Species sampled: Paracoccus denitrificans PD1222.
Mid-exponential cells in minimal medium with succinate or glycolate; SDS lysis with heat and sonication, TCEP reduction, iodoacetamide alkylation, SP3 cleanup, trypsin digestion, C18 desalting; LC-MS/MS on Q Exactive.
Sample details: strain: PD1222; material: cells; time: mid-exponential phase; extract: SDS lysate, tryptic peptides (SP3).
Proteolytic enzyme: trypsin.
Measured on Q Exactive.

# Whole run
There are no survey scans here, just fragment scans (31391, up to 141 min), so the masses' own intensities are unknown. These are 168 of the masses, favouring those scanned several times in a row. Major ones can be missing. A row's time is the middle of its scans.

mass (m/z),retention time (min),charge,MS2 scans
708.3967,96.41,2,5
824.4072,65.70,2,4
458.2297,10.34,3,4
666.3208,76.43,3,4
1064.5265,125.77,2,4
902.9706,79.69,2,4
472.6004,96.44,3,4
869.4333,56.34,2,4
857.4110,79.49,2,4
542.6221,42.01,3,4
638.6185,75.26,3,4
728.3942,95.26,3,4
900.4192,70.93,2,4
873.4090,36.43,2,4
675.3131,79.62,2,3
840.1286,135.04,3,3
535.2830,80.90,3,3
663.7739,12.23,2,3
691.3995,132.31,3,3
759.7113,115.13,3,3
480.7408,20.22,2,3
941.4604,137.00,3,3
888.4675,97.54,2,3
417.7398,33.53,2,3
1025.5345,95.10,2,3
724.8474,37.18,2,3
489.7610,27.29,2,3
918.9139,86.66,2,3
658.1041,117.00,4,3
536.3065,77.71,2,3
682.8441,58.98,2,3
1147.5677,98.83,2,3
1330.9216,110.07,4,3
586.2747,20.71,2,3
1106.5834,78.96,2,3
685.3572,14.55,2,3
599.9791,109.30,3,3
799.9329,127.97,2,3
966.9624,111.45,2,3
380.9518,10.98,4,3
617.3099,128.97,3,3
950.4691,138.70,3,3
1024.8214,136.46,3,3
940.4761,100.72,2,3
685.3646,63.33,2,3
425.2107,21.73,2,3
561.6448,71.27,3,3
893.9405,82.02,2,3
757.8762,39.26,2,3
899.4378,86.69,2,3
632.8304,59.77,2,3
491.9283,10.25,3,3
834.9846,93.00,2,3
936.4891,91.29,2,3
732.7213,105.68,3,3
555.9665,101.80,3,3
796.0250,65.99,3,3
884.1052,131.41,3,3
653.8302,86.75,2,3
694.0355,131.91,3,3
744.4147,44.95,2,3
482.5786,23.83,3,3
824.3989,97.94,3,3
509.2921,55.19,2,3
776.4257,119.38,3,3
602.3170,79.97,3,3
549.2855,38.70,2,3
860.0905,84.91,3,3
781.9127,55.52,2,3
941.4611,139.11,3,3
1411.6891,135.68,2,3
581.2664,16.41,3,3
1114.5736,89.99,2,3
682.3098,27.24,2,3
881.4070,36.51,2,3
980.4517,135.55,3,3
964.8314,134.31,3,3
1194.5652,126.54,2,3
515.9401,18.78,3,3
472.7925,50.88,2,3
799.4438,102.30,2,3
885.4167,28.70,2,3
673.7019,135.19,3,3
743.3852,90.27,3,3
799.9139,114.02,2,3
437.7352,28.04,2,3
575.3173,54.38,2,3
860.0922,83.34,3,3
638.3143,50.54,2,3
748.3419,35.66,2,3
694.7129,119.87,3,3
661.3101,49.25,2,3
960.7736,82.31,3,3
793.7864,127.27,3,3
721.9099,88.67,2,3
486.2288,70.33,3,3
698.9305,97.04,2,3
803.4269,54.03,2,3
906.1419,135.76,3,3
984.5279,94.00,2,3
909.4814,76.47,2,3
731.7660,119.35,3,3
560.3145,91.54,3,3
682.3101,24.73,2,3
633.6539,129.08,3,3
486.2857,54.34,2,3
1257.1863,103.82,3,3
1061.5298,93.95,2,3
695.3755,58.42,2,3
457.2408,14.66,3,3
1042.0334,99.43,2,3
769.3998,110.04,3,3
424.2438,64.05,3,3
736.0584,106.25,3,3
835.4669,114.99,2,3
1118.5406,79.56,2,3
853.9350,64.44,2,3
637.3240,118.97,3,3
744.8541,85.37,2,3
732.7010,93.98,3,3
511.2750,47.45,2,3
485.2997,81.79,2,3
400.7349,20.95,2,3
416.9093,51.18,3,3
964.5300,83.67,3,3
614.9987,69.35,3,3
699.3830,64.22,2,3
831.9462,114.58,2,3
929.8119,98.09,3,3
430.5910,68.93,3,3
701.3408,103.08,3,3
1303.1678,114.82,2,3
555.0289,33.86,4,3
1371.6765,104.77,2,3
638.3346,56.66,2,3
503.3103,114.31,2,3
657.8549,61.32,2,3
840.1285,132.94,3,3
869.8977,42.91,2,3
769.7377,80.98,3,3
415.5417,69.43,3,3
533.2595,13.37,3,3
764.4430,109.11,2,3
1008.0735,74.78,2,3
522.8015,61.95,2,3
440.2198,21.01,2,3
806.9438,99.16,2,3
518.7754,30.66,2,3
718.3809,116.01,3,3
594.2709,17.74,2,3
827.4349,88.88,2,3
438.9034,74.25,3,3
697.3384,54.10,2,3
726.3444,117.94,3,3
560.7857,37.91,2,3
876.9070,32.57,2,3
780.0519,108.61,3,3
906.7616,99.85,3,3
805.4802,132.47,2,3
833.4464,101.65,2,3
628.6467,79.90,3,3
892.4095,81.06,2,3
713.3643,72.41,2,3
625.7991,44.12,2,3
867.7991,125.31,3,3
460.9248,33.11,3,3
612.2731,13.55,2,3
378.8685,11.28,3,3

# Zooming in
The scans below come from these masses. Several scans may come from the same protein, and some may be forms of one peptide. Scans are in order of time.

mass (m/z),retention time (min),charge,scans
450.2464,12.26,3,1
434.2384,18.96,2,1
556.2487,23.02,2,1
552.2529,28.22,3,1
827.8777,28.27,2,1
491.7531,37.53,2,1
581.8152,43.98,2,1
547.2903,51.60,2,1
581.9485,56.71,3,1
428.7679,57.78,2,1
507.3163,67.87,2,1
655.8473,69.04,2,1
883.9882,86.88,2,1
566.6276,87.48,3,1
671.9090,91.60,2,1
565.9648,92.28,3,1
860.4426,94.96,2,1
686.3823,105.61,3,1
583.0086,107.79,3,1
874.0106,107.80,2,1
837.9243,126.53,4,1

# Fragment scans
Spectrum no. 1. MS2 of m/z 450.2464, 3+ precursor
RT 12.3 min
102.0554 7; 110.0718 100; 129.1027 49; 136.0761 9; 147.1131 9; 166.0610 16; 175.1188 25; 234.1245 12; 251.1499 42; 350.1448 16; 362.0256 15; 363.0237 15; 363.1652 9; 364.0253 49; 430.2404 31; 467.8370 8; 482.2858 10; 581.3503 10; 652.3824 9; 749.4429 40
Peptide matches:
* IHPDHPAVIHGR, secure, 99%
Protein: 3-methylmercaptopropionyl-CoA ligase (Pden_1108, A1B122)
Peak labels:
102.0554 7 n/a; 110.0718 100 immonium H; 129.1027 49 n/a; 136.0761 9 n/a; 147.1131 9 n/a; 166.0610 16 n/a; 175.1188 25 y1; 234.1245 12 n/a; 251.1499 42 b2; 350.1448 16 int. HPD; 362.0256 15 n/a; 363.0237 15 n/a; 363.1652 9 n/a; 364.0253 49 n/a; 430.2404 31 n/a; 467.8370 8 n/a; 482.2858 10 y4; 581.3503 10 y5; 652.3824 9 y6; 749.4429 40 y7

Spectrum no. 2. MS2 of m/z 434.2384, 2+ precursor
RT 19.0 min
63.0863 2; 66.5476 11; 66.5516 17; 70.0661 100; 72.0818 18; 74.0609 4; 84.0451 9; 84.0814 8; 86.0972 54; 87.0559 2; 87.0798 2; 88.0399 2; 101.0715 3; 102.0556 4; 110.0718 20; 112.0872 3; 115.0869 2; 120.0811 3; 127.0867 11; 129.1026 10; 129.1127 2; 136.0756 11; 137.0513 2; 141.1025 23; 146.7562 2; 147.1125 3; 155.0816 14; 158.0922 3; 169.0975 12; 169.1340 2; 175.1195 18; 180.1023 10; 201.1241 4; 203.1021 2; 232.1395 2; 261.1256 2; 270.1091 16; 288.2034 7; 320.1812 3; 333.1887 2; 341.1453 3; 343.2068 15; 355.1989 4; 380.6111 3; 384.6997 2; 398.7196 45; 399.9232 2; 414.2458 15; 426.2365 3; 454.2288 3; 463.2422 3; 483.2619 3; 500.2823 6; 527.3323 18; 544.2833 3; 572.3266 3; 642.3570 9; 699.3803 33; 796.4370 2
Peptide matches:
* APGDLAPAR, secure, 99%
Protein: 3-hydroxyacyl-CoA dehydrogenase (Pden_0197, A1AYG9)
Peak labels:
63.0863 2 n/a; 66.5476 11 n/a; 66.5516 17 n/a; 70.0661 100 immonium P; 72.0818 18 n/a; 74.0609 4 n/a; 84.0451 9 n/a; 84.0814 8 n/a; 86.0972 54 immonium L/I; 87.0559 2 n/a; 87.0798 2 n/a; 88.0399 2 immonium D; 101.0715 3 n/a; 102.0556 4 n/a; 110.0718 20 n/a; 112.0872 3 immonium R-17; 115.0869 2 n/a; 120.0811 3 n/a; 127.0867 11 int. PG-28; 129.1026 10 n/a; 129.1127 2 immonium R; 136.0756 11 n/a; 137.0513 2 n/a; 141.1025 23 a2; 146.7562 2 n/a; 147.1125 3 n/a; 155.0816 14 int. PG; 158.0922 3 y1-17; 169.0975 12 b2; 169.1340 2 n/a; 175.1195 18 y1; 180.1023 10 n/a; 201.1241 4 n/a; 203.1021 2 n/a; 232.1395 2 n/a; 261.1256 2 n/a; 270.1091 16 int. PGD; 288.2034 7 n/a; 320.1812 3 n/a; 333.1887 2 n/a; 341.1453 3 b4; 343.2068 15 y3; 355.1989 4 n/a; 380.6111 3 n/a; 384.6997 2 n/a; 398.7196 45 y8(2+); 399.9232 2 n/a; 414.2458 15 y4; 426.2365 3 a5; 454.2288 3 b5; 463.2422 3 n/a; 483.2619 3 n/a; 500.2823 6 n/a; 527.3323 18 y5; 544.2833 3 n/a; 572.3266 3 n/a; 642.3570 9 y6; 699.3803 33 y7; 796.4370 2 y8

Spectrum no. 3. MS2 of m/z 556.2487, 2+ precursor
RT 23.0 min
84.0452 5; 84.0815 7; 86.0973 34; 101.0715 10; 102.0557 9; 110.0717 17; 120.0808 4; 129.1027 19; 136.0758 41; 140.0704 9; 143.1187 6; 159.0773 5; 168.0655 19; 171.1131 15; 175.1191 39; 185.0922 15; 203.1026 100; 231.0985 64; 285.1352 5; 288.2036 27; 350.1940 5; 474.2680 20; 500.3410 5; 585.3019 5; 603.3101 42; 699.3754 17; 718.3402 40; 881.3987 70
Peptide matches:
* TEYDEGLER, secure, 99%
Protein: 3-methylmercaptopropionyl-CoA ligase (Pden_1108, A1B122)
Peak labels:
84.0452 5 immonium E-18; 84.0815 7 n/a; 86.0973 34 immonium L/I; 101.0715 10 n/a; 102.0557 9 immonium E; 110.0717 17 n/a; 120.0808 4 n/a; 129.1027 19 n/a; 136.0758 41 immonium Y; 140.0704 9 n/a; 143.1187 6 int. GL-28; 159.0773 5 n/a; 168.0655 19 n/a; 171.1131 15 int. GL; 175.1191 39 y1; 185.0922 15 n/a; 203.1026 100 a2; 231.0985 64 b2; 285.1352 5 n/a; 288.2036 27 n/a; 350.1940 5 n/a; 474.2680 20 y4; 500.3410 5 n/a; 585.3019 5 y5-18; 603.3101 42 y5; 699.3754 17 n/a; 718.3402 40 y6; 881.3987 70 y7

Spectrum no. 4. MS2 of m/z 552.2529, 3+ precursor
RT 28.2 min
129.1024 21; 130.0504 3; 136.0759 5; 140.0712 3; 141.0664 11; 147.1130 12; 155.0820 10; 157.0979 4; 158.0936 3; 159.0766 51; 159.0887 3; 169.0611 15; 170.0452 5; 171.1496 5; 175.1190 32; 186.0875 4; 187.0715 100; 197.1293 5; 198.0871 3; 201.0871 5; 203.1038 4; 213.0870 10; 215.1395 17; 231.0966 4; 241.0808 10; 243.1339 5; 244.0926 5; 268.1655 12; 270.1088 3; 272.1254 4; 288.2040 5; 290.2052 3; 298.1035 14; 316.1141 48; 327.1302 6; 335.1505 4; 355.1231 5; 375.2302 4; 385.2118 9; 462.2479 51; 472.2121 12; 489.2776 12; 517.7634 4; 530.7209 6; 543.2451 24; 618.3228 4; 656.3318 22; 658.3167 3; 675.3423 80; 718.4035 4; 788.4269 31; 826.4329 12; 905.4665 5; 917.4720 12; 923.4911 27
Peptide matches:
* EGGEETEPGLIAHC[+57.0215]R, secure, 99%
Protein: 3-methylmercaptopropionyl-CoA ligase (Pden_1108, A1B122)
Peak labels:
129.1024 21 n/a; 130.0504 3 n/a; 136.0759 5 n/a; 140.0712 3 n/a; 141.0664 11 n/a; 147.1130 12 n/a; 155.0820 10 int. PG; 157.0979 4 n/a; 158.0936 3 y1-17; 159.0766 51 a2; 159.0887 3 n/a; 169.0611 15 b2-18; 170.0452 5 n/a; 171.1496 5 n/a; 175.1190 32 y1; 186.0875 4 n/a; 187.0715 100 b2; 197.1293 5 n/a; 198.0871 3 n/a; 201.0871 5 n/a; 203.1038 4 int. ET-28; 213.0870 10 int. ET-18; 215.1395 17 n/a; 231.0966 4 int. ET; 241.0808 10 n/a; 243.1339 5 n/a; 244.0926 5 b3; 268.1655 12 int. PGL; 270.1088 3 n/a; 272.1254 4 y4(2+); 288.2040 5 n/a; 290.2052 3 n/a; 298.1035 14 int. GEE-18; 316.1141 48 int. GEE; 327.1302 6 n/a; 335.1505 4 y2; 355.1231 5 b4-18; 375.2302 4 n/a; 385.2118 9 y6(2+); 462.2479 51 y8(2+); 472.2121 12 y3; 489.2776 12 n/a; 517.7634 4 y9-18(2+); 530.7209 6 n/a; 543.2451 24 y4; 618.3228 4 n/a; 656.3318 22 y5; 658.3167 3 n/a; 675.3423 80 n/a; 718.4035 4 n/a; 788.4269 31 n/a; 826.4329 12 y7; 905.4665 5 n/a; 917.4720 12 n/a; 923.4911 27 y8

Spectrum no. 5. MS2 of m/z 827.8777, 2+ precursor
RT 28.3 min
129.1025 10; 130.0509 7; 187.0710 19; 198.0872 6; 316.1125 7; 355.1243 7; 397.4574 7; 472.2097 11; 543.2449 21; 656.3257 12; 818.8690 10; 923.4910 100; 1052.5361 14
The same neutral mass as scan 4, at another charge and at about the same time. The peaks in common include that scan's b2, y3, y4, y5 and y8.
Peptide matches:
* EGGEETEPGLIAHC[+57.0215]R, probable, 90%
Protein: 3-methylmercaptopropionyl-CoA ligase (Pden_1108, A1B122)
Peak labels:
129.1025 10 n/a; 130.0509 7 n/a; 187.0710 19 b2; 198.0872 6 n/a; 316.1125 7 int. GEE; 355.1243 7 b4-18; 397.4574 7 n/a; 472.2097 11 y3; 543.2449 21 y4; 656.3257 12 y5; 818.8690 10 p-18(2+); 923.4910 100 y8; 1052.5361 14 y9

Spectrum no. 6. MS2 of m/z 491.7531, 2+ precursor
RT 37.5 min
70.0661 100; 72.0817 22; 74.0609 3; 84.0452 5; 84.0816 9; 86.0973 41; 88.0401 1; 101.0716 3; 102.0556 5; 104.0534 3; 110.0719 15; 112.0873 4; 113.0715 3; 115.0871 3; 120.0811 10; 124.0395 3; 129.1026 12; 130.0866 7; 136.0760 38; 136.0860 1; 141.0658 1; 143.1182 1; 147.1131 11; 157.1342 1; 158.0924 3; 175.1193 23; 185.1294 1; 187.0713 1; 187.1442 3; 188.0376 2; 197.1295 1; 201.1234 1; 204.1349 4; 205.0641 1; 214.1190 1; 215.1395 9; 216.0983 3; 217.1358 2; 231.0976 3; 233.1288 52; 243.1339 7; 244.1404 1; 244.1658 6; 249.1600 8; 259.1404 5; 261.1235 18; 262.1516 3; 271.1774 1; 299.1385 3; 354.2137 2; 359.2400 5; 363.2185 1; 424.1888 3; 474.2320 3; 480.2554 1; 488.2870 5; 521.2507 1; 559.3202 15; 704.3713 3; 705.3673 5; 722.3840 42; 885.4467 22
Peptide matches:
* PYYAEALR, secure, 99%
Protein: 3-hydroxyacyl-CoA dehydrogenase (Pden_0197, A1AYG9)
Peak labels:
70.0661 100 immonium P; 72.0817 22 n/a; 74.0609 3 n/a; 84.0452 5 immonium E-18; 84.0816 9 n/a; 86.0973 41 immonium L/I; 88.0401 1 n/a; 101.0716 3 n/a; 102.0556 5 immonium E; 104.0534 3 n/a; 110.0719 15 n/a; 112.0873 4 immonium R-17; 113.0715 3 n/a; 115.0871 3 n/a; 120.0811 10 n/a; 124.0395 3 n/a; 129.1026 12 n/a; 130.0866 7 n/a; 136.0760 38 immonium Y; 136.0860 1 n/a; 141.0658 1 n/a; 143.1182 1 n/a; 147.1131 11 n/a; 157.1342 1 int. AL-28; 158.0924 3 y1-17; 175.1193 23 y1; 185.1294 1 int. AL; 187.0713 1 n/a; 187.1442 3 n/a; 188.0376 2 n/a; 197.1295 1 n/a; 201.1234 1 n/a; 204.1349 4 n/a; 205.0641 1 n/a; 214.1190 1 n/a; 215.1395 9 n/a; 216.0983 3 n/a; 217.1358 2 n/a; 231.0976 3 n/a; 233.1288 52 a2; 243.1339 7 n/a; 244.1404 1 n/a; 244.1658 6 n/a; 249.1600 8 n/a; 259.1404 5 n/a; 261.1235 18 b2; 262.1516 3 n/a; 271.1774 1 y2-17; 299.1385 3 n/a; 354.2137 2 n/a; 359.2400 5 y3; 363.2185 1 n/a; 424.1888 3 b3; 474.2320 3 n/a; 480.2554 1 n/a; 488.2870 5 y4; 521.2507 1 n/a; 559.3202 15 y5; 704.3713 3 y6-18; 705.3673 5 n/a; 722.3840 42 y6; 885.4467 22 y7

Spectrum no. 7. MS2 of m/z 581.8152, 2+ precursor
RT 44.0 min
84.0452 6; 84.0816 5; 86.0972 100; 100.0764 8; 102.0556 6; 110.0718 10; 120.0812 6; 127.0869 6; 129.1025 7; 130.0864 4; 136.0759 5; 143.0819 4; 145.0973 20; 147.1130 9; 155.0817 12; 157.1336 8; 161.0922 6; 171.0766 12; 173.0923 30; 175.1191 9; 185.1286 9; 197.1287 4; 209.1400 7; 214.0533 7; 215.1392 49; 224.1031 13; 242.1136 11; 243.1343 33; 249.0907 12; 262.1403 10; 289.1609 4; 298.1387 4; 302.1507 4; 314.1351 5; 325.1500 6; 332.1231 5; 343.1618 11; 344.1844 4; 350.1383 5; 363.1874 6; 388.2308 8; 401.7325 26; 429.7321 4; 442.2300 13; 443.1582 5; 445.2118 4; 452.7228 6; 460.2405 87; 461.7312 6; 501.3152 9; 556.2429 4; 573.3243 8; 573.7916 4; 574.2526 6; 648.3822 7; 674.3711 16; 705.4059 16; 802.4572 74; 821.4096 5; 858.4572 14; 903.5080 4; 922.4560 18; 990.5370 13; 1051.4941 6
Peptide matches:
* ATSTPGFIVNR, secure, 99%
Protein: 3-hydroxyacyl-CoA dehydrogenase (Pden_0197, A1AYG9)
Peak labels:
84.0452 6 n/a; 84.0816 5 n/a; 86.0972 100 immonium L/I; 100.0764 8 n/a; 102.0556 6 n/a; 110.0718 10 n/a; 120.0812 6 immonium F; 127.0869 6 n/a; 129.1025 7 n/a; 130.0864 4 n/a; 136.0759 5 n/a; 143.0819 4 n/a; 145.0973 20 a2; 147.1130 9 n/a; 155.0817 12 b2-18; 157.1336 8 n/a; 161.0922 6 n/a; 171.0766 12 n/a; 173.0923 30 b2; 175.1191 9 y1; 185.1286 9 n/a; 197.1287 4 n/a; 209.1400 7 n/a; 214.0533 7 n/a; 215.1392 49 n/a; 224.1031 13 n/a; 242.1136 11 b3-18; 243.1343 33 n/a; 249.0907 12 n/a; 262.1403 10 n/a; 289.1609 4 y2; 298.1387 4 n/a; 302.1507 4 int. PGF; 314.1351 5 n/a; 325.1500 6 n/a; 332.1231 5 n/a; 343.1618 11 b4-18; 344.1844 4 n/a; 350.1383 5 n/a; 363.1874 6 n/a; 388.2308 8 y3; 401.7325 26 y7(2+); 429.7321 4 n/a; 442.2300 13 n/a; 443.1582 5 n/a; 445.2118 4 n/a; 452.7228 6 n/a; 460.2405 87 n/a; 461.7312 6 n/a; 501.3152 9 y4; 556.2429 4 n/a; 573.3243 8 n/a; 573.7916 4 n/a; 574.2526 6 n/a; 648.3822 7 y5; 674.3711 16 n/a; 705.4059 16 y6; 802.4572 74 y7; 821.4096 5 n/a; 858.4572 14 n/a; 903.5080 4 y8; 922.4560 18 n/a; 990.5370 13 y9; 1051.4941 6 n/a
Looks chimeric with: IETM[+15.9949]TIPTDK (2+), giving y1 (147.11), b2 (243.13), y2 (262.14), b3 (344.18), y3 (363.19), y4 (460.24), y5 (573.32), y6 (674.37), y7 (821.41), y8 (922.46), y9 (1051.49)

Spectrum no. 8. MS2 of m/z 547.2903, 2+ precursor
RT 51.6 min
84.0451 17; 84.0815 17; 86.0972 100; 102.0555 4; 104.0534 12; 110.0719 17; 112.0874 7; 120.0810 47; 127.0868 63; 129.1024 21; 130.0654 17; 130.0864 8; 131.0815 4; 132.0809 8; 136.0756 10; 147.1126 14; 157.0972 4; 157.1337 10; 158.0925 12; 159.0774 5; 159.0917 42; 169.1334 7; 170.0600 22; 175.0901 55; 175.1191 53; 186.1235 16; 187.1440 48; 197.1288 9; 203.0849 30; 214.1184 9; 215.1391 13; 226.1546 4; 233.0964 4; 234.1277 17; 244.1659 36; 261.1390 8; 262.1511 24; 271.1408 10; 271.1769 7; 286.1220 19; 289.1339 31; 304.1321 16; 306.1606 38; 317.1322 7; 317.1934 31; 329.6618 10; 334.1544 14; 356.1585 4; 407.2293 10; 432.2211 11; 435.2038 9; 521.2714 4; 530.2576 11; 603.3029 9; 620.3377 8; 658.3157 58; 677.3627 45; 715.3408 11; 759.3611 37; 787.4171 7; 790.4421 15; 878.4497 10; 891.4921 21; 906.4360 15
Peptide matches:
* AMTLGVNYPK, secure, 99%
Protein: 3-hydroxyacyl-CoA dehydrogenase (Pden_0197, A1AYG9)
Peak labels:
84.0451 17 n/a; 84.0815 17 immonium K-17; 86.0972 100 immonium L/I; 102.0555 4 n/a; 104.0534 12 immonium M; 110.0719 17 n/a; 112.0874 7 n/a; 120.0810 47 n/a; 127.0868 63 n/a; 129.1024 21 y1-18; 130.0654 17 n/a; 130.0864 8 y1-17; 131.0815 4 n/a; 132.0809 8 n/a; 136.0756 10 immonium Y; 147.1126 14 y1; 157.0972 4 n/a; 157.1337 10 n/a; 158.0925 12 n/a; 159.0774 5 n/a; 159.0917 42 n/a; 169.1334 7 n/a; 170.0600 22 n/a; 175.0901 55 a2; 175.1191 53 n/a; 186.1235 16 n/a; 187.1440 48 n/a; 197.1288 9 n/a; 203.0849 30 b2; 214.1184 9 n/a; 215.1391 13 n/a; 226.1546 4 y2-18; 233.0964 4 n/a; 234.1277 17 n/a; 244.1659 36 y2; 261.1390 8 n/a; 262.1511 24 n/a; 271.1408 10 int. GVN; 271.1769 7 n/a; 286.1220 19 b3-18; 289.1339 31 n/a; 304.1321 16 b3; 306.1606 38 n/a; 317.1322 7 n/a; 317.1934 31 n/a; 329.6618 10 n/a; 334.1544 14 n/a; 356.1585 4 n/a; 407.2293 10 y3; 432.2211 11 n/a; 435.2038 9 n/a; 521.2714 4 y4; 530.2576 11 n/a; 603.3029 9 n/a; 620.3377 8 y5; 658.3157 58 n/a; 677.3627 45 y6; 715.3408 11 n/a; 759.3611 37 n/a; 787.4171 7 n/a; 790.4421 15 y7; 878.4497 10 n/a; 891.4921 21 y8; 906.4360 15 n/a

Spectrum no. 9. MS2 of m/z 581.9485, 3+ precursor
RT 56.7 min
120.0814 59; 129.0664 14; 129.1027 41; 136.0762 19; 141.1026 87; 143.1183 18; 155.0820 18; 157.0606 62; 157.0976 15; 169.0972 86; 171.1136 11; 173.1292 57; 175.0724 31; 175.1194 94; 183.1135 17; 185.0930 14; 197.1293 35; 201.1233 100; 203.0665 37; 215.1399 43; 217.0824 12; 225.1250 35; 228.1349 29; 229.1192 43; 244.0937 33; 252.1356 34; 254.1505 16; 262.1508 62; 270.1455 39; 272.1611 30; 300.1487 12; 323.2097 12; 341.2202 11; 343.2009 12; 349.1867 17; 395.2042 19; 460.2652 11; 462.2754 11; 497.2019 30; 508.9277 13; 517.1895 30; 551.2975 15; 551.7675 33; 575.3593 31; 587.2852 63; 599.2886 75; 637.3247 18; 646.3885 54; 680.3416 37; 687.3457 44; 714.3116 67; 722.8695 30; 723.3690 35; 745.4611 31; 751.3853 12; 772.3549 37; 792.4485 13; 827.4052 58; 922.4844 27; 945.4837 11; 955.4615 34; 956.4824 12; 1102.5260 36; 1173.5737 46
Peptide matches:
* SDPATVAFQLDHAESR, secure, 99%
Protein: 3-methylmercaptopropionyl-CoA ligase (Pden_1108, A1B122)
Peak labels:
120.0814 59 immonium F; 129.0664 14 n/a; 129.1027 41 n/a; 136.0762 19 n/a; 141.1026 87 n/a; 143.1183 18 n/a; 155.0820 18 n/a; 157.0606 62 n/a; 157.0976 15 n/a; 169.0972 86 n/a; 171.1136 11 n/a; 173.1292 57 n/a; 175.0724 31 a2; 175.1194 94 y1; 183.1135 17 n/a; 185.0930 14 n/a; 197.1293 35 n/a; 201.1233 100 n/a; 203.0665 37 b2; 215.1399 43 n/a; 217.0824 12 n/a; 225.1250 35 n/a; 228.1349 29 n/a; 229.1192 43 n/a; 244.0937 33 n/a; 252.1356 34 int. PAT-18; 254.1505 16 int. ATV-18; 262.1508 62 y2; 270.1455 39 int. PAT; 272.1611 30 int. ATV; 300.1487 12 y5(2+); 323.2097 12 n/a; 341.2202 11 n/a; 343.2009 12 int. ATVA; 349.1867 17 n/a; 395.2042 19 n/a; 460.2652 11 n/a; 462.2754 11 n/a; 497.2019 30 n/a; 508.9277 13 n/a; 517.1895 30 n/a; 551.2975 15 n/a; 551.7675 33 y9(2+); 575.3593 31 n/a; 587.2852 63 y10(2+); 599.2886 75 y5; 637.3247 18 n/a; 646.3885 54 n/a; 680.3416 37 n/a; 687.3457 44 y12(2+); 714.3116 67 y6; 722.8695 30 y13(2+); 723.3690 35 y13(2+) isotope; 745.4611 31 n/a; 751.3853 12 n/a; 772.3549 37 n/a; 792.4485 13 n/a; 827.4052 58 y7; 922.4844 27 n/a; 945.4837 11 n/a; 955.4615 34 y8; 956.4824 12 n/a; 1102.5260 36 y9; 1173.5737 46 y10

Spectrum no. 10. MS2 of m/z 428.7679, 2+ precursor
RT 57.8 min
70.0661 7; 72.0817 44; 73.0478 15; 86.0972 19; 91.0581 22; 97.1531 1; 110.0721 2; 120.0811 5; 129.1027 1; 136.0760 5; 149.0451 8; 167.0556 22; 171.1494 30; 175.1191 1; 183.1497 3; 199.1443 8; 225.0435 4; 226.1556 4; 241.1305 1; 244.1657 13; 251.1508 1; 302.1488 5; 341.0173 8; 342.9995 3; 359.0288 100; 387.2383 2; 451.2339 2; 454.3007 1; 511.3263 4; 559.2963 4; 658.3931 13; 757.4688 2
Peptide matches:
* VVFGPLPK, secure, 99%
Protein: 3-methylmercaptopropionyl-CoA ligase (Pden_1108, A1B122)
Peak labels:
70.0661 7 immonium P; 72.0817 44 immonium V; 73.0478 15 n/a; 86.0972 19 immonium L/I; 91.0581 22 n/a; 97.1531 1 n/a; 110.0721 2 n/a; 120.0811 5 immonium F; 129.1027 1 y1-18; 136.0760 5 n/a; 149.0451 8 n/a; 167.0556 22 n/a; 171.1494 30 a2; 175.1191 1 n/a; 183.1497 3 n/a; 199.1443 8 b2; 225.0435 4 n/a; 226.1556 4 y2-18; 241.1305 1 n/a; 244.1657 13 y2; 251.1508 1 n/a; 302.1488 5 int. FGP; 341.0173 8 n/a; 342.9995 3 n/a; 359.0288 100 n/a; 387.2383 2 n/a; 451.2339 2 n/a; 454.3007 1 y4; 511.3263 4 y5; 559.2963 4 n/a; 658.3931 13 y6; 757.4688 2 y7

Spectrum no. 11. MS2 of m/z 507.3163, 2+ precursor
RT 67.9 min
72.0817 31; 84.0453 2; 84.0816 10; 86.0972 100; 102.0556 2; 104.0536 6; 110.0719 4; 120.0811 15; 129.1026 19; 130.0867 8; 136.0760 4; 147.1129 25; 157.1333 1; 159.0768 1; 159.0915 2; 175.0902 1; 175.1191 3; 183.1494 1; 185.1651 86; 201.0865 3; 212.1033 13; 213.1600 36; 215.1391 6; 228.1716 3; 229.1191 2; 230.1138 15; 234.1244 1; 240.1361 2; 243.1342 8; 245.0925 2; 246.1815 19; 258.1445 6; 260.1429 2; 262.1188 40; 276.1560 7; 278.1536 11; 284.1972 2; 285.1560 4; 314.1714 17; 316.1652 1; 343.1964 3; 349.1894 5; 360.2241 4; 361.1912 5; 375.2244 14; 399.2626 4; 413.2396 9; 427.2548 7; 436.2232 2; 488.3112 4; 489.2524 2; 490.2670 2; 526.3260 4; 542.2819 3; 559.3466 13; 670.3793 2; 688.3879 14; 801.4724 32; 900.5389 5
Peptide matches:
* LVIEAIVEK, secure, 99%
Protein: 3-hydroxyacyl-CoA dehydrogenase (Pden_0197, A1AYG9)
Peak labels:
72.0817 31 immonium V; 84.0453 2 immonium E-18; 84.0816 10 immonium K-17; 86.0972 100 immonium L/I; 102.0556 2 immonium E; 104.0536 6 n/a; 110.0719 4 n/a; 120.0811 15 n/a; 129.1026 19 y1-18; 130.0867 8 y1-17; 136.0760 4 n/a; 147.1129 25 y1; 157.1333 1 n/a; 159.0768 1 n/a; 159.0915 2 n/a; 175.0902 1 n/a; 175.1191 3 n/a; 183.1494 1 n/a; 185.1651 86 a2; 201.0865 3 int. EA; 212.1033 13 n/a; 213.1600 36 b2; 215.1391 6 int. IE-28; 228.1716 3 n/a; 229.1191 2 int. VE; 230.1138 15 n/a; 234.1244 1 n/a; 240.1361 2 n/a; 243.1342 8 int. IE; 245.0925 2 n/a; 246.1815 19 n/a; 258.1445 6 y2-18; 260.1429 2 n/a; 262.1188 40 n/a; 276.1560 7 y2; 278.1536 11 n/a; 284.1972 2 int. AIV; 285.1560 4 n/a; 314.1714 17 int. IEA; 316.1652 1 n/a; 343.1964 3 n/a; 349.1894 5 n/a; 360.2241 4 n/a; 361.1912 5 n/a; 375.2244 14 y3; 399.2626 4 n/a; 413.2396 9 int. VIEA; 427.2548 7 int. IEAI; 436.2232 2 n/a; 488.3112 4 y4; 489.2524 2 n/a; 490.2670 2 n/a; 526.3260 4 b5; 542.2819 3 n/a; 559.3466 13 y5; 670.3793 2 y6-18; 688.3879 14 y6; 801.4724 32 y7; 900.5389 5 y8

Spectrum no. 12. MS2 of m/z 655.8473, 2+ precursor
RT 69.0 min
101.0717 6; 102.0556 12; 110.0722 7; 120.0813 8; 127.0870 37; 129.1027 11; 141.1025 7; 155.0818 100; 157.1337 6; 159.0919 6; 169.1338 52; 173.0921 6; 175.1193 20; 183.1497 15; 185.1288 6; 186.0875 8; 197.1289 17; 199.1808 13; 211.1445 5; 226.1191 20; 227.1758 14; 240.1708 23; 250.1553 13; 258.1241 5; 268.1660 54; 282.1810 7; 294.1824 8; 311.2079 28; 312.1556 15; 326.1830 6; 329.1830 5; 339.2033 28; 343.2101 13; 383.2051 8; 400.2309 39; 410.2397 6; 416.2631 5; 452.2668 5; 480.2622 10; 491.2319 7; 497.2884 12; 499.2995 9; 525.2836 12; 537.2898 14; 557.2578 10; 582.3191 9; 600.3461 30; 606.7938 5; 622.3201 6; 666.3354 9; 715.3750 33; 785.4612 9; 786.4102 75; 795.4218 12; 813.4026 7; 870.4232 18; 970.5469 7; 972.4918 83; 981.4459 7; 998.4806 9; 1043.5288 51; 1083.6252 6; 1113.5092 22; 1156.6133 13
Peptide matches:
* GPLAWADTVGPAR, secure, 99%
Protein: 3-hydroxyacyl-CoA dehydrogenase (Pden_0197, A1AYG9)
Peak labels:
101.0717 6 n/a; 102.0556 12 n/a; 110.0722 7 n/a; 120.0813 8 n/a; 127.0870 37 a2; 129.1027 11 n/a; 141.1025 7 n/a; 155.0818 100 b2; 157.1337 6 int. LA-28; 159.0919 6 immonium W; 169.1338 52 n/a; 173.0921 6 n/a; 175.1193 20 y1; 183.1497 15 int. PL-28; 185.1288 6 int. LA; 186.0875 8 n/a; 197.1289 17 n/a; 199.1808 13 n/a; 211.1445 5 int. PL; 226.1191 20 int. GPA; 227.1758 14 n/a; 240.1708 23 a3; 250.1553 13 b3-18; 258.1241 5 int. AW; 268.1660 54 b3; 282.1810 7 int. PLA; 294.1824 8 n/a; 311.2079 28 a4; 312.1556 15 n/a; 326.1830 6 y3-17; 329.1830 5 n/a; 339.2033 28 b4; 343.2101 13 y3; 383.2051 8 y4-17; 400.2309 39 y4; 410.2397 6 n/a; 416.2631 5 n/a; 452.2668 5 n/a; 480.2622 10 n/a; 491.2319 7 n/a; 497.2884 12 a5; 499.2995 9 y5; 525.2836 12 b5; 537.2898 14 n/a; 557.2578 10 n/a; 582.3191 9 n/a; 600.3461 30 y6; 606.7938 5 n/a; 622.3201 6 n/a; 666.3354 9 n/a; 715.3750 33 y7; 785.4612 9 n/a; 786.4102 75 y8; 795.4218 12 n/a; 813.4026 7 n/a; 870.4232 18 n/a; 970.5469 7 n/a; 972.4918 83 y9; 981.4459 7 n/a; 998.4806 9 n/a; 1043.5288 51 y10; 1083.6252 6 n/a; 1113.5092 22 n/a; 1156.6133 13 y11
Looks chimeric with: LLLGQGQALIQR (2+), giving b2 (227.18), y3 (416.26), y7 (785.46), y9 (970.55), y10 (1083.63)

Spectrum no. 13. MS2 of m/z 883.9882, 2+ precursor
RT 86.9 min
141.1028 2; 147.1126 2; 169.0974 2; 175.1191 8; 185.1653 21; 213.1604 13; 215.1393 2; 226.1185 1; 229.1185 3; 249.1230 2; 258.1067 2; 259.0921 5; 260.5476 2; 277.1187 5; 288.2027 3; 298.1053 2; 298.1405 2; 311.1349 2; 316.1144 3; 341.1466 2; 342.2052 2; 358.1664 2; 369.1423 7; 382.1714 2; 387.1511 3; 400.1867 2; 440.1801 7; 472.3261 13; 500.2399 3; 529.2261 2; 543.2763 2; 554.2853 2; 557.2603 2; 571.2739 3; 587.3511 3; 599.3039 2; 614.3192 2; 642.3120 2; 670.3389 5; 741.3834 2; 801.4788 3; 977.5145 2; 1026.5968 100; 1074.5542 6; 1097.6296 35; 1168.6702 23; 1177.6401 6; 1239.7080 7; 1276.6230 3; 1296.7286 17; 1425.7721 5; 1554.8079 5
Peptide matches:
* LVEEGAAAPQTIDAILR, secure, 99%
Protein: 3-hydroxyacyl-CoA dehydrogenase (Pden_0197, A1AYG9)
Peak labels:
141.1028 2 int. AP-28; 147.1126 2 n/a; 169.0974 2 int. AP; 175.1191 8 y1; 185.1653 21 a2; 213.1604 13 b2; 215.1393 2 int. TI; 226.1185 1 int. PQ; 229.1185 3 int. VE; 249.1230 2 n/a; 258.1067 2 int. EGA; 259.0921 5 int. EE; 260.5476 2 n/a; 277.1187 5 n/a; 288.2027 3 y2; 298.1053 2 int. EEG-18; 298.1405 2 n/a; 311.1349 2 n/a; 316.1144 3 int. EEG; 341.1466 2 n/a; 342.2052 2 b3; 358.1664 2 n/a; 369.1423 7 n/a; 382.1714 2 n/a; 387.1511 3 int. EEGA; 400.1867 2 n/a; 440.1801 7 n/a; 472.3261 13 y4; 500.2399 3 n/a; 529.2261 2 n/a; 543.2763 2 n/a; 554.2853 2 n/a; 557.2603 2 n/a; 571.2739 3 n/a; 587.3511 3 y5; 599.3039 2 b6; 614.3192 2 n/a; 642.3120 2 n/a; 670.3389 5 b7; 741.3834 2 b8; 801.4788 3 y7; 977.5145 2 n/a; 1026.5968 100 y9; 1074.5542 6 n/a; 1097.6296 35 y10; 1168.6702 23 y11; 1177.6401 6 n/a; 1239.7080 7 y12; 1276.6230 3 n/a; 1296.7286 17 y13; 1425.7721 5 y14; 1554.8079 5 y15

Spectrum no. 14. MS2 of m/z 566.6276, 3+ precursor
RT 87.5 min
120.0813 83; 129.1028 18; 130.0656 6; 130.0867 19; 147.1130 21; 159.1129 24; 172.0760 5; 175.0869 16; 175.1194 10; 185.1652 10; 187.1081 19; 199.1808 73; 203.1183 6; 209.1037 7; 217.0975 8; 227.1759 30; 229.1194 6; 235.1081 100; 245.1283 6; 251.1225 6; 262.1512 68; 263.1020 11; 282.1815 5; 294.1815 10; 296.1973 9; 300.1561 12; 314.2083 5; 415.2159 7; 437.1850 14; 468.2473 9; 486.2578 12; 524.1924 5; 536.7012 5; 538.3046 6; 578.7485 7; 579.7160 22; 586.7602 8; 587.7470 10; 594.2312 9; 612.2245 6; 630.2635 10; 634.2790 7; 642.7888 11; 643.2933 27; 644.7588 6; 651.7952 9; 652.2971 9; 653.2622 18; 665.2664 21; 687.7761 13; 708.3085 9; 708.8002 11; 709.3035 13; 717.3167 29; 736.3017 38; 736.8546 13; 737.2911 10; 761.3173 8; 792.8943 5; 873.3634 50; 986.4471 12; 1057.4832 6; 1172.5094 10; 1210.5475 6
Peptide matches:
* ILSVLDAIHAAC[+57.0215]GDSR, secure, 99%
Protein: 3-hydroxyacyl-CoA dehydrogenase (Pden_0197, A1AYG9)
Peak labels:
120.0813 83 n/a; 129.1028 18 n/a; 130.0656 6 n/a; 130.0867 19 n/a; 147.1130 21 n/a; 159.1129 24 n/a; 172.0760 5 n/a; 175.0869 16 n/a; 175.1194 10 y1; 185.1652 10 n/a; 187.1081 19 n/a; 199.1808 73 a2; 203.1183 6 n/a; 209.1037 7 n/a; 217.0975 8 n/a; 227.1759 30 b2; 229.1194 6 n/a; 235.1081 100 n/a; 245.1283 6 n/a; 251.1225 6 n/a; 262.1512 68 y2; 263.1020 11 n/a; 282.1815 5 n/a; 294.1815 10 n/a; 296.1973 9 b3-18; 300.1561 12 int. LDA; 314.2083 5 b3; 415.2159 7 int. SVLD; 437.1850 14 y8(2+); 468.2473 9 n/a; 486.2578 12 n/a; 524.1924 5 n/a; 536.7012 5 n/a; 538.3046 6 n/a; 578.7485 7 n/a; 579.7160 22 n/a; 586.7602 8 y11(2+); 587.7470 10 n/a; 594.2312 9 y5; 612.2245 6 n/a; 630.2635 10 n/a; 634.2790 7 n/a; 642.7888 11 n/a; 643.2933 27 n/a; 644.7588 6 n/a; 651.7952 9 n/a; 652.2971 9 n/a; 653.2622 18 n/a; 665.2664 21 y6; 687.7761 13 n/a; 708.3085 9 n/a; 708.8002 11 n/a; 709.3035 13 n/a; 717.3167 29 n/a; 736.3017 38 y7; 736.8546 13 n/a; 737.2911 10 n/a; 761.3173 8 n/a; 792.8943 5 y15(2+); 873.3634 50 y8; 986.4471 12 y9; 1057.4832 6 y10; 1172.5094 10 y11; 1210.5475 6 n/a

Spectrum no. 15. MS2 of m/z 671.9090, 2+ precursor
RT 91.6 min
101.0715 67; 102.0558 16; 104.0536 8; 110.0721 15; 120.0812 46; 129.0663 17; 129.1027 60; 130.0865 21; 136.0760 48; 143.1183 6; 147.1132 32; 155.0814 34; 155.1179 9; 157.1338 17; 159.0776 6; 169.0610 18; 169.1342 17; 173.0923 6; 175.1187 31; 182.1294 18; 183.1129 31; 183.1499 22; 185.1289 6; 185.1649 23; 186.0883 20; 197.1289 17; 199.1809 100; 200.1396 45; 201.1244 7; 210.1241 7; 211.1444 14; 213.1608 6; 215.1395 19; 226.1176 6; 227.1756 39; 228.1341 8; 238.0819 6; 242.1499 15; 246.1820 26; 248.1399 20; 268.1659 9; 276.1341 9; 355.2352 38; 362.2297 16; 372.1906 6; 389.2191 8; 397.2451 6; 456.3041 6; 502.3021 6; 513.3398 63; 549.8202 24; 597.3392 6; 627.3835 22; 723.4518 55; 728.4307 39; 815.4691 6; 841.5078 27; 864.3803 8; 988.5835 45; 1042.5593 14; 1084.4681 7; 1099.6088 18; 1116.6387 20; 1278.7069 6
Peptide matches:
* LIQFLTNPGIVK, secure, 99%
Protein: Uncharacterized protein (Pden_4642, A1BB09)
Peak labels:
101.0715 67 immonium Q; 102.0558 16 n/a; 104.0536 8 n/a; 110.0721 15 n/a; 120.0812 46 immonium F; 129.0663 17 n/a; 129.1027 60 y1-18; 130.0865 21 y1-17; 136.0760 48 n/a; 143.1183 6 n/a; 147.1132 32 y1; 155.0814 34 int. PG; 155.1179 9 n/a; 157.1338 17 n/a; 159.0776 6 n/a; 169.0610 18 n/a; 169.1342 17 n/a; 173.0923 6 n/a; 175.1187 31 n/a; 182.1294 18 n/a; 183.1129 31 n/a; 183.1499 22 n/a; 185.1289 6 n/a; 185.1649 23 int. IV-28; 186.0883 20 n/a; 197.1289 17 int. LT-18; 199.1809 100 a2; 200.1396 45 n/a; 201.1244 7 n/a; 210.1241 7 n/a; 211.1444 14 n/a; 213.1608 6 int. IV; 215.1395 19 int. LT; 226.1176 6 n/a; 227.1756 39 b2; 228.1341 8 n/a; 238.0819 6 n/a; 242.1499 15 int. IQ; 246.1820 26 y2; 248.1399 20 int. QF-28; 268.1659 9 int. PGI; 276.1341 9 int. QF; 355.2352 38 b3; 362.2297 16 n/a; 372.1906 6 n/a; 389.2191 8 int. IQF; 397.2451 6 n/a; 456.3041 6 n/a; 502.3021 6 b4; 513.3398 63 y5; 549.8202 24 y10-18(2+); 597.3392 6 n/a; 627.3835 22 y6; 723.4518 55 n/a; 728.4307 39 y7; 815.4691 6 n/a; 841.5078 27 y8; 864.3803 8 n/a; 988.5835 45 y9; 1042.5593 14 n/a; 1084.4681 7 n/a; 1099.6088 18 y10-17; 1116.6387 20 y10; 1278.7069 6 n/a

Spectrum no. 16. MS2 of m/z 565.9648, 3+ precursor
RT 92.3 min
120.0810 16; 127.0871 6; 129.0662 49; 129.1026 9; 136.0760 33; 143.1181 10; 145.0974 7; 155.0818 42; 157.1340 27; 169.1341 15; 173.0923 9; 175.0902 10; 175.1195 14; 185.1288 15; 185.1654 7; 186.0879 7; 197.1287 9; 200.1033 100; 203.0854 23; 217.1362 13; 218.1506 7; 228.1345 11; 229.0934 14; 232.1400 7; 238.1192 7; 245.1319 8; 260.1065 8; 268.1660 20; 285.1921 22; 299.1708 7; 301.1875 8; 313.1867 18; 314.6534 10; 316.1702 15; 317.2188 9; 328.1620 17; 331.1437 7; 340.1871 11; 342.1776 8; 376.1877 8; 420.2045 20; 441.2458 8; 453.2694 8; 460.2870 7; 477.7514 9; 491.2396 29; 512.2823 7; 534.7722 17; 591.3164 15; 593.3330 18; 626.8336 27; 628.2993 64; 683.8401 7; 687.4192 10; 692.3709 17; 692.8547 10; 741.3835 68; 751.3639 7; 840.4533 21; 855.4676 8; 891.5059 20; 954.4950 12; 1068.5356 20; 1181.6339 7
Peptide matches:
* GAALMALNNVIHAGMGR, secure, 99%
Protein: 3-methylmercaptopropionyl-CoA ligase (Pden_1108, A1B122)
Peak labels:
120.0810 16 n/a; 127.0871 6 n/a; 129.0662 49 b2; 129.1026 9 n/a; 136.0760 33 n/a; 143.1181 10 n/a; 145.0974 7 n/a; 155.0818 42 n/a; 157.1340 27 int. AL-28; 169.1341 15 n/a; 173.0923 9 n/a; 175.0902 10 int. MA-28; 175.1195 14 y1; 185.1288 15 int. AL; 185.1654 7 n/a; 186.0879 7 n/a; 197.1287 9 n/a; 200.1033 100 b3; 203.0854 23 int. MA; 217.1362 13 int. LM-28; 218.1506 7 n/a; 228.1345 11 int. LN; 229.0934 14 int. NN; 232.1400 7 y2; 238.1192 7 n/a; 245.1319 8 int. LM; 260.1065 8 int. AGM; 268.1660 20 n/a; 285.1921 22 a4; 299.1708 7 int. ALN; 301.1875 8 n/a; 313.1867 18 b4; 314.6534 10 y6(2+); 316.1702 15 int. ALM; 317.2188 9 n/a; 328.1620 17 int. NNV; 331.1437 7 n/a; 340.1871 11 n/a; 342.1776 8 int. LNN; 376.1877 8 n/a; 420.2045 20 y4; 441.2458 8 int. LNNV; 453.2694 8 n/a; 460.2870 7 n/a; 477.7514 9 y9(2+); 491.2396 29 y5; 512.2823 7 n/a; 534.7722 17 y10(2+); 591.3164 15 y11(2+); 593.3330 18 n/a; 626.8336 27 y12(2+); 628.2993 64 y6; 683.8401 7 y13-17(2+); 687.4192 10 n/a; 692.3709 17 n/a; 692.8547 10 n/a; 741.3835 68 y7; 751.3639 7 n/a; 840.4533 21 y8; 855.4676 8 n/a; 891.5059 20 n/a; 954.4950 12 y9; 1068.5356 20 y10; 1181.6339 7 n/a

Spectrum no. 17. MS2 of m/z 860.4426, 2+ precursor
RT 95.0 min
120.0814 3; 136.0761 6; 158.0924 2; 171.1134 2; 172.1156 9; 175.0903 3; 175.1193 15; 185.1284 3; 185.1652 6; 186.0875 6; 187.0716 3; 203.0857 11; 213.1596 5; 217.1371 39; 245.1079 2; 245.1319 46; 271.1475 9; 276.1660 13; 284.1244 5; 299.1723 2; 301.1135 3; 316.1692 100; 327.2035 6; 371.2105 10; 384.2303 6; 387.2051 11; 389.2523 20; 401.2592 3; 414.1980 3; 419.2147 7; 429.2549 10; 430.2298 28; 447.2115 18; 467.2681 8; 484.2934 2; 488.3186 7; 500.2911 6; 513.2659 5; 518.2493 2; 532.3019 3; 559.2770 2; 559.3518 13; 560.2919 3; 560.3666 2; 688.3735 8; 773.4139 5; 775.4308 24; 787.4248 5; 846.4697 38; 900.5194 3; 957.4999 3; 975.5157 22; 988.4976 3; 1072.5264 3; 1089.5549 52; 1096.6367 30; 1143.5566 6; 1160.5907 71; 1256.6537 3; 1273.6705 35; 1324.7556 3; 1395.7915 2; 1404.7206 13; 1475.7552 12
Peptide matches:
* MLAMLANEASEAVLTR, secure, 99%
Protein: 3-hydroxyacyl-CoA dehydrogenase (Pden_0197, A1AYG9)
Peak labels:
120.0814 3 n/a; 136.0761 6 n/a; 158.0924 2 y1-17; 171.1134 2 int. AV; 172.1156 9 n/a; 175.0903 3 int. AM-28; 175.1193 15 y1; 185.1284 3 int. LA; 185.1652 6 int. VL-28; 186.0875 6 int. AN; 187.0716 3 n/a; 203.0857 11 int. AM; 213.1596 5 int. VL; 217.1371 39 a2; 245.1079 2 n/a; 245.1319 46 b2; 271.1475 9 n/a; 276.1660 13 y2; 284.1244 5 n/a; 299.1723 2 int. LAN; 301.1135 3 n/a; 316.1692 100 b3; 327.2035 6 n/a; 371.2105 10 n/a; 384.2303 6 n/a; 387.2051 11 int. AMLA; 389.2523 20 y3; 401.2592 3 n/a; 414.1980 3 n/a; 419.2147 7 a4; 429.2549 10 int. LAML; 430.2298 28 n/a; 447.2115 18 b4; 467.2681 8 n/a; 484.2934 2 n/a; 488.3186 7 y4; 500.2911 6 n/a; 513.2659 5 n/a; 518.2493 2 n/a; 532.3019 3 a5; 559.2770 2 n/a; 559.3518 13 y5; 560.2919 3 b5; 560.3666 2 n/a; 688.3735 8 n/a; 773.4139 5 n/a; 775.4308 24 y7; 787.4248 5 n/a; 846.4697 38 y8; 900.5194 3 n/a; 957.4999 3 y9-18; 975.5157 22 y9; 988.4976 3 n/a; 1072.5264 3 y10-17; 1089.5549 52 y10; 1096.6367 30 n/a; 1143.5566 6 y11-17; 1160.5907 71 y11; 1256.6537 3 y12-17; 1273.6705 35 y12; 1324.7556 3 n/a; 1395.7915 2 n/a; 1404.7206 13 y13; 1475.7552 12 y14

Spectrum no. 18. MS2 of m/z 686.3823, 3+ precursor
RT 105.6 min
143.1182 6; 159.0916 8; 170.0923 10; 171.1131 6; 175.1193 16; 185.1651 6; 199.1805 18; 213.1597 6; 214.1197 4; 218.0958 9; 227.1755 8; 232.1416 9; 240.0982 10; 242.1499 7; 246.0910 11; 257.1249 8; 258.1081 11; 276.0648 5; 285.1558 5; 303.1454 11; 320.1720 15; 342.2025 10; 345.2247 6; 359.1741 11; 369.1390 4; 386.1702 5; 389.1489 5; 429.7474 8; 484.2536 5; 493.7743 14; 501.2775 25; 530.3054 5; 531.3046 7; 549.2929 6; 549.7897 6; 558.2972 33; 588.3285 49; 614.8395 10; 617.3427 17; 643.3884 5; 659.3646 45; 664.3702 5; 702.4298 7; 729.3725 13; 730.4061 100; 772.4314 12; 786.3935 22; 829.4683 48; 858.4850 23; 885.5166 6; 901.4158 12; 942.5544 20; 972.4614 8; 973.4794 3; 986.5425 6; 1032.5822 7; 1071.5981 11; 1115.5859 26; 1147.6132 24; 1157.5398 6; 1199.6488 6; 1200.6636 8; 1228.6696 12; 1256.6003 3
Peptide matches:
* YRPSLIQQELVAAGWLGR, secure, 99%
Protein: 3-hydroxyacyl-CoA dehydrogenase (Pden_0197, A1AYG9)
Peak labels:
143.1182 6 int. VA-28; 159.0916 8 immonium W; 170.0923 10 n/a; 171.1131 6 int. VA; 175.1193 16 y1; 185.1651 6 int. LV-28; 199.1805 18 int. LI-28; 213.1597 6 int. LV; 214.1197 4 n/a; 218.0958 9 n/a; 227.1755 8 int. LI; 232.1416 9 y2; 240.0982 10 int. QE-18; 242.1499 7 int. IQ; 246.0910 11 n/a; 257.1249 8 int. QQ; 258.1081 11 int. QE; 276.0648 5 n/a; 285.1558 5 n/a; 303.1454 11 b2-17; 320.1720 15 b2; 342.2025 10 int. ELV; 345.2247 6 y3; 359.1741 11 n/a; 369.1390 4 n/a; 386.1702 5 int. QQE; 389.1489 5 n/a; 429.7474 8 b7(2+); 484.2536 5 n/a; 493.7743 14 b8(2+); 501.2775 25 n/a; 530.3054 5 n/a; 531.3046 7 y4; 549.2929 6 b9-18(2+); 549.7897 6 b9-18(2+) isotope; 558.2972 33 b9(2+); 588.3285 49 y5; 614.8395 10 b10(2+); 617.3427 17 b5; 643.3884 5 n/a; 659.3646 45 y6; 664.3702 5 b11(2+); 702.4298 7 n/a; 729.3725 13 n/a; 730.4061 100 y7; 772.4314 12 n/a; 786.3935 22 n/a; 829.4683 48 y8; 858.4850 23 b7; 885.5166 6 n/a; 901.4158 12 n/a; 942.5544 20 y9; 972.4614 8 n/a; 973.4794 3 n/a; 986.5425 6 b8; 1032.5822 7 n/a; 1071.5981 11 y10; 1115.5859 26 b9; 1147.6132 24 n/a; 1157.5398 6 n/a; 1199.6488 6 y11; 1200.6636 8 n/a; 1228.6696 12 b10; 1256.6003 3 n/a

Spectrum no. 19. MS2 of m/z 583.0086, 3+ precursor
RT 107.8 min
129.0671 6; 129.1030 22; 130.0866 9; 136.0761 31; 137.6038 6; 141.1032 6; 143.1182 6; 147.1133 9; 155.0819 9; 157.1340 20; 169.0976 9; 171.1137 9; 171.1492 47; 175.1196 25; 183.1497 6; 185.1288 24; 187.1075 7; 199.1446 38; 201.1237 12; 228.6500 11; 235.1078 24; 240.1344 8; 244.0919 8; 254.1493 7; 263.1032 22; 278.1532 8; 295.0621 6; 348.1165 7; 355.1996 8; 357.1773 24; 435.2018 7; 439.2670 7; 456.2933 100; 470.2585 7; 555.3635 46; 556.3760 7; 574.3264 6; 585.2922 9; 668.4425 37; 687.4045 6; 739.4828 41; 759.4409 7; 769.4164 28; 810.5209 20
Peptide matches:
* VVVEGDLGPAAALVPALR, probable, 90%
Protein: 3-hydroxyacyl-CoA dehydrogenase (Pden_0197, A1AYG9)
Peak labels:
129.0671 6 n/a; 129.1030 22 n/a; 130.0866 9 n/a; 136.0761 31 n/a; 137.6038 6 n/a; 141.1032 6 int. PA-28; 143.1182 6 int. LG-28; 147.1133 9 n/a; 155.0819 9 int. GP; 157.1340 20 int. AL-28; 169.0976 9 int. PA; 171.1137 9 int. LG; 171.1492 47 a2; 175.1196 25 y1; 183.1497 6 n/a; 185.1288 24 int. AL; 187.1075 7 n/a; 199.1446 38 b2; 201.1237 12 n/a; 228.6500 11 y4(2+); 235.1078 24 n/a; 240.1344 8 int. PAA; 244.0919 8 n/a; 254.1493 7 n/a; 263.1032 22 n/a; 278.1532 8 n/a; 295.0621 6 n/a; 348.1165 7 n/a; 355.1996 8 n/a; 357.1773 24 n/a; 435.2018 7 n/a; 439.2670 7 y4-17; 456.2933 100 y4; 470.2585 7 n/a; 555.3635 46 y5; 556.3760 7 n/a; 574.3264 6 n/a; 585.2922 9 n/a; 668.4425 37 y6; 687.4045 6 n/a; 739.4828 41 y7; 759.4409 7 n/a; 769.4164 28 b8; 810.5209 20 y8

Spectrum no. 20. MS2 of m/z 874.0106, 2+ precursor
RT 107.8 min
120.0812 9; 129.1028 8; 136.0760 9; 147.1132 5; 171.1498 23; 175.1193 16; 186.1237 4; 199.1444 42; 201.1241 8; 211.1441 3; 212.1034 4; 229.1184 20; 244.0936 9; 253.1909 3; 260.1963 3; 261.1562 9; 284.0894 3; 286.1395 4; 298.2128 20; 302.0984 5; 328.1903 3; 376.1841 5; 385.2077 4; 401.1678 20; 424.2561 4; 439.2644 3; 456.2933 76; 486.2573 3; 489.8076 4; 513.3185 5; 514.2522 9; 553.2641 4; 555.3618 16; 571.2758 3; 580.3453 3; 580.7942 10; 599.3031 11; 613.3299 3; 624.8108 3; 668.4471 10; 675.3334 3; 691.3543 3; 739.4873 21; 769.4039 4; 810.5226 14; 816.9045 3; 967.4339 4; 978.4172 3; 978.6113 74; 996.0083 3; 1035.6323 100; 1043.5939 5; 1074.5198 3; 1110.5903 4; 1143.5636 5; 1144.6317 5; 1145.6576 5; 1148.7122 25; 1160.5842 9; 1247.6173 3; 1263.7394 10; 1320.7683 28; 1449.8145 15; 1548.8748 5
Same neutral mass as scan 19, in a different charge state and at about the same time. Recurring here: that scan's b2, b8, y1, y4, y5, y6, y7 and y8.
Peptide matches:
* VVVEGDLGPAAALVPALR, secure, 99%
Protein: 3-hydroxyacyl-CoA dehydrogenase (Pden_0197, A1AYG9)
Peak labels:
120.0812 9 n/a; 129.1028 8 n/a; 136.0760 9 n/a; 147.1132 5 n/a; 171.1498 23 a2; 175.1193 16 y1; 186.1237 4 n/a; 199.1444 42 b2; 201.1241 8 int. VE-28; 211.1441 3 n/a; 212.1034 4 n/a; 229.1184 20 int. VE; 244.0936 9 n/a; 253.1909 3 n/a; 260.1963 3 n/a; 261.1562 9 n/a; 284.0894 3 int. EGD-18; 286.1395 4 int. VEG; 298.2128 20 b3; 302.0984 5 int. EGD; 328.1903 3 n/a; 376.1841 5 n/a; 385.2077 4 int. VVEG; 401.1678 20 int. VEGD; 424.2561 4 int. PAAAL; 439.2644 3 y4-17; 456.2933 76 y4; 486.2573 3 n/a; 489.8076 4 y10(2+); 513.3185 5 n/a; 514.2522 9 n/a; 553.2641 4 n/a; 555.3618 16 y5; 571.2758 3 n/a; 580.3453 3 n/a; 580.7942 10 n/a; 599.3031 11 b6; 613.3299 3 n/a; 624.8108 3 n/a; 668.4471 10 y6; 675.3334 3 n/a; 691.3543 3 n/a; 739.4873 21 y7; 769.4039 4 b8; 810.5226 14 y8; 816.9045 3 n/a; 967.4339 4 n/a; 978.4172 3 n/a; 978.6113 74 y10; 996.0083 3 n/a; 1035.6323 100 y11; 1043.5939 5 n/a; 1074.5198 3 n/a; 1110.5903 4 n/a; 1143.5636 5 n/a; 1144.6317 5 n/a; 1145.6576 5 n/a; 1148.7122 25 y12; 1160.5842 9 n/a; 1247.6173 3 n/a; 1263.7394 10 y13; 1320.7683 28 y14; 1449.8145 15 y15; 1548.8748 5 y16

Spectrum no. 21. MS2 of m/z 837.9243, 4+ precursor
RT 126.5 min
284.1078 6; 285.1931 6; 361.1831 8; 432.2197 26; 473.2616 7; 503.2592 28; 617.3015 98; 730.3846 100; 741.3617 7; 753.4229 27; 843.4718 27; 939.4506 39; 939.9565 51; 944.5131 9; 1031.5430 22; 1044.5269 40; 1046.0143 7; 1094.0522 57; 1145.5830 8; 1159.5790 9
Peptide matches:
* AGAIFDAIADHGVTHLC[+57.0215]GAPIVMSTLLNAAADR, probable, 90%
Protein: 3-methylmercaptopropionyl-CoA ligase (Pden_1108, A1B122)
Peak labels:
284.1078 6 n/a; 285.1931 6 n/a; 361.1831 8 y3; 432.2197 26 y4; 473.2616 7 n/a; 503.2592 28 y5; 617.3015 98 y6; 730.3846 100 y7; 741.3617 7 n/a; 753.4229 27 n/a; 843.4718 27 y8; 939.4506 39 b19(2+); 939.9565 51 b19(2+) isotope; 944.5131 9 y9; 1031.5430 22 y10; 1044.5269 40 b21(2+); 1046.0143 7 n/a; 1094.0522 57 b22(2+); 1145.5830 8 y11-17; 1159.5790 9 b23(2+)

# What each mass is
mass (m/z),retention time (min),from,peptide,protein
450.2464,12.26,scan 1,IHPDHPAVIHGR,3-methylmercaptopropionyl-CoA ligase (A1B122)
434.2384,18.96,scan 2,APGDLAPAR,3-hydroxyacyl-CoA dehydrogenase (A1AYG9)
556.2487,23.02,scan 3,TEYDEGLER,3-methylmercaptopropionyl-CoA ligase (A1B122)
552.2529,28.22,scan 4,EGGEETEPGLIAHC[+57.0215]R,3-methylmercaptopropionyl-CoA ligase (A1B122)
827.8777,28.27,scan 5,EGGEETEPGLIAHC[+57.0215]R,3-methylmercaptopropionyl-CoA ligase (A1B122)
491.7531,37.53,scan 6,PYYAEALR,3-hydroxyacyl-CoA dehydrogenase (A1AYG9)
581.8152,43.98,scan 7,ATSTPGFIVNR,3-hydroxyacyl-CoA dehydrogenase (A1AYG9)
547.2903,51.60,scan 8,AMTLGVNYPK,3-hydroxyacyl-CoA dehydrogenase (A1AYG9)
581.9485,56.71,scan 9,SDPATVAFQLDHAESR,3-methylmercaptopropionyl-CoA ligase (A1B122)
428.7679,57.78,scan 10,VVFGPLPK,3-methylmercaptopropionyl-CoA ligase (A1B122)
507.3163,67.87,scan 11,LVIEAIVEK,3-hydroxyacyl-CoA dehydrogenase (A1AYG9)
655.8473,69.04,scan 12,GPLAWADTVGPAR,3-hydroxyacyl-CoA dehydrogenase (A1AYG9)
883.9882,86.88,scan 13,LVEEGAAAPQTIDAILR,3-hydroxyacyl-CoA dehydrogenase (A1AYG9)
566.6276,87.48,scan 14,ILSVLDAIHAAC[+57.0215]GDSR,3-hydroxyacyl-CoA dehydrogenase (A1AYG9)
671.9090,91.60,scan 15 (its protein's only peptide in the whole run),LIQFLTNPGIVK,Uncharacterized protein (A1BB09) (rests on one peptide)
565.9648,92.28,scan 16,GAALMALNNVIHAGMGR,3-methylmercaptopropionyl-CoA ligase (A1B122)
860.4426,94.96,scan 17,MLAMLANEASEAVLTR,3-hydroxyacyl-CoA dehydrogenase (A1AYG9)
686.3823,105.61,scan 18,YRPSLIQQELVAAGWLGR,3-hydroxyacyl-CoA dehydrogenase (A1AYG9)
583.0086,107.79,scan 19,VVVEGDLGPAAALVPALR,3-hydroxyacyl-CoA dehydrogenase (A1AYG9)
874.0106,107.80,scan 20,VVVEGDLGPAAALVPALR,3-hydroxyacyl-CoA dehydrogenase (A1AYG9)
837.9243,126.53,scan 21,AGAIFDAIADHGVTHLC[+57.0215]GAPIVMSTLLNAAADR,3-methylmercaptopropionyl-CoA ligase (A1B122)

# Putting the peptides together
- Scans 1, 3, 4, 5, 9, 10, 16 and 21: 7 peptides of 3-methylmercaptopropionyl-CoA ligase (Pden_1108, A1B122). These scans cover residues 2-10, 30-41, 103-118, 212-228, 265-297, 495-509 and 521-528 of its 551 residues.
- Scans 2, 6, 7, 8, 11, 12, 13, 14, 17, 18, 19 and 20: 11 peptides of 3-hydroxyacyl-CoA dehydrogenase (Pden_0197, A1AYG9). These scans cover residues 80-97, 185-195, 199-223, 261-278, 308-325, 423-438 and 448-486 of its 509 residues.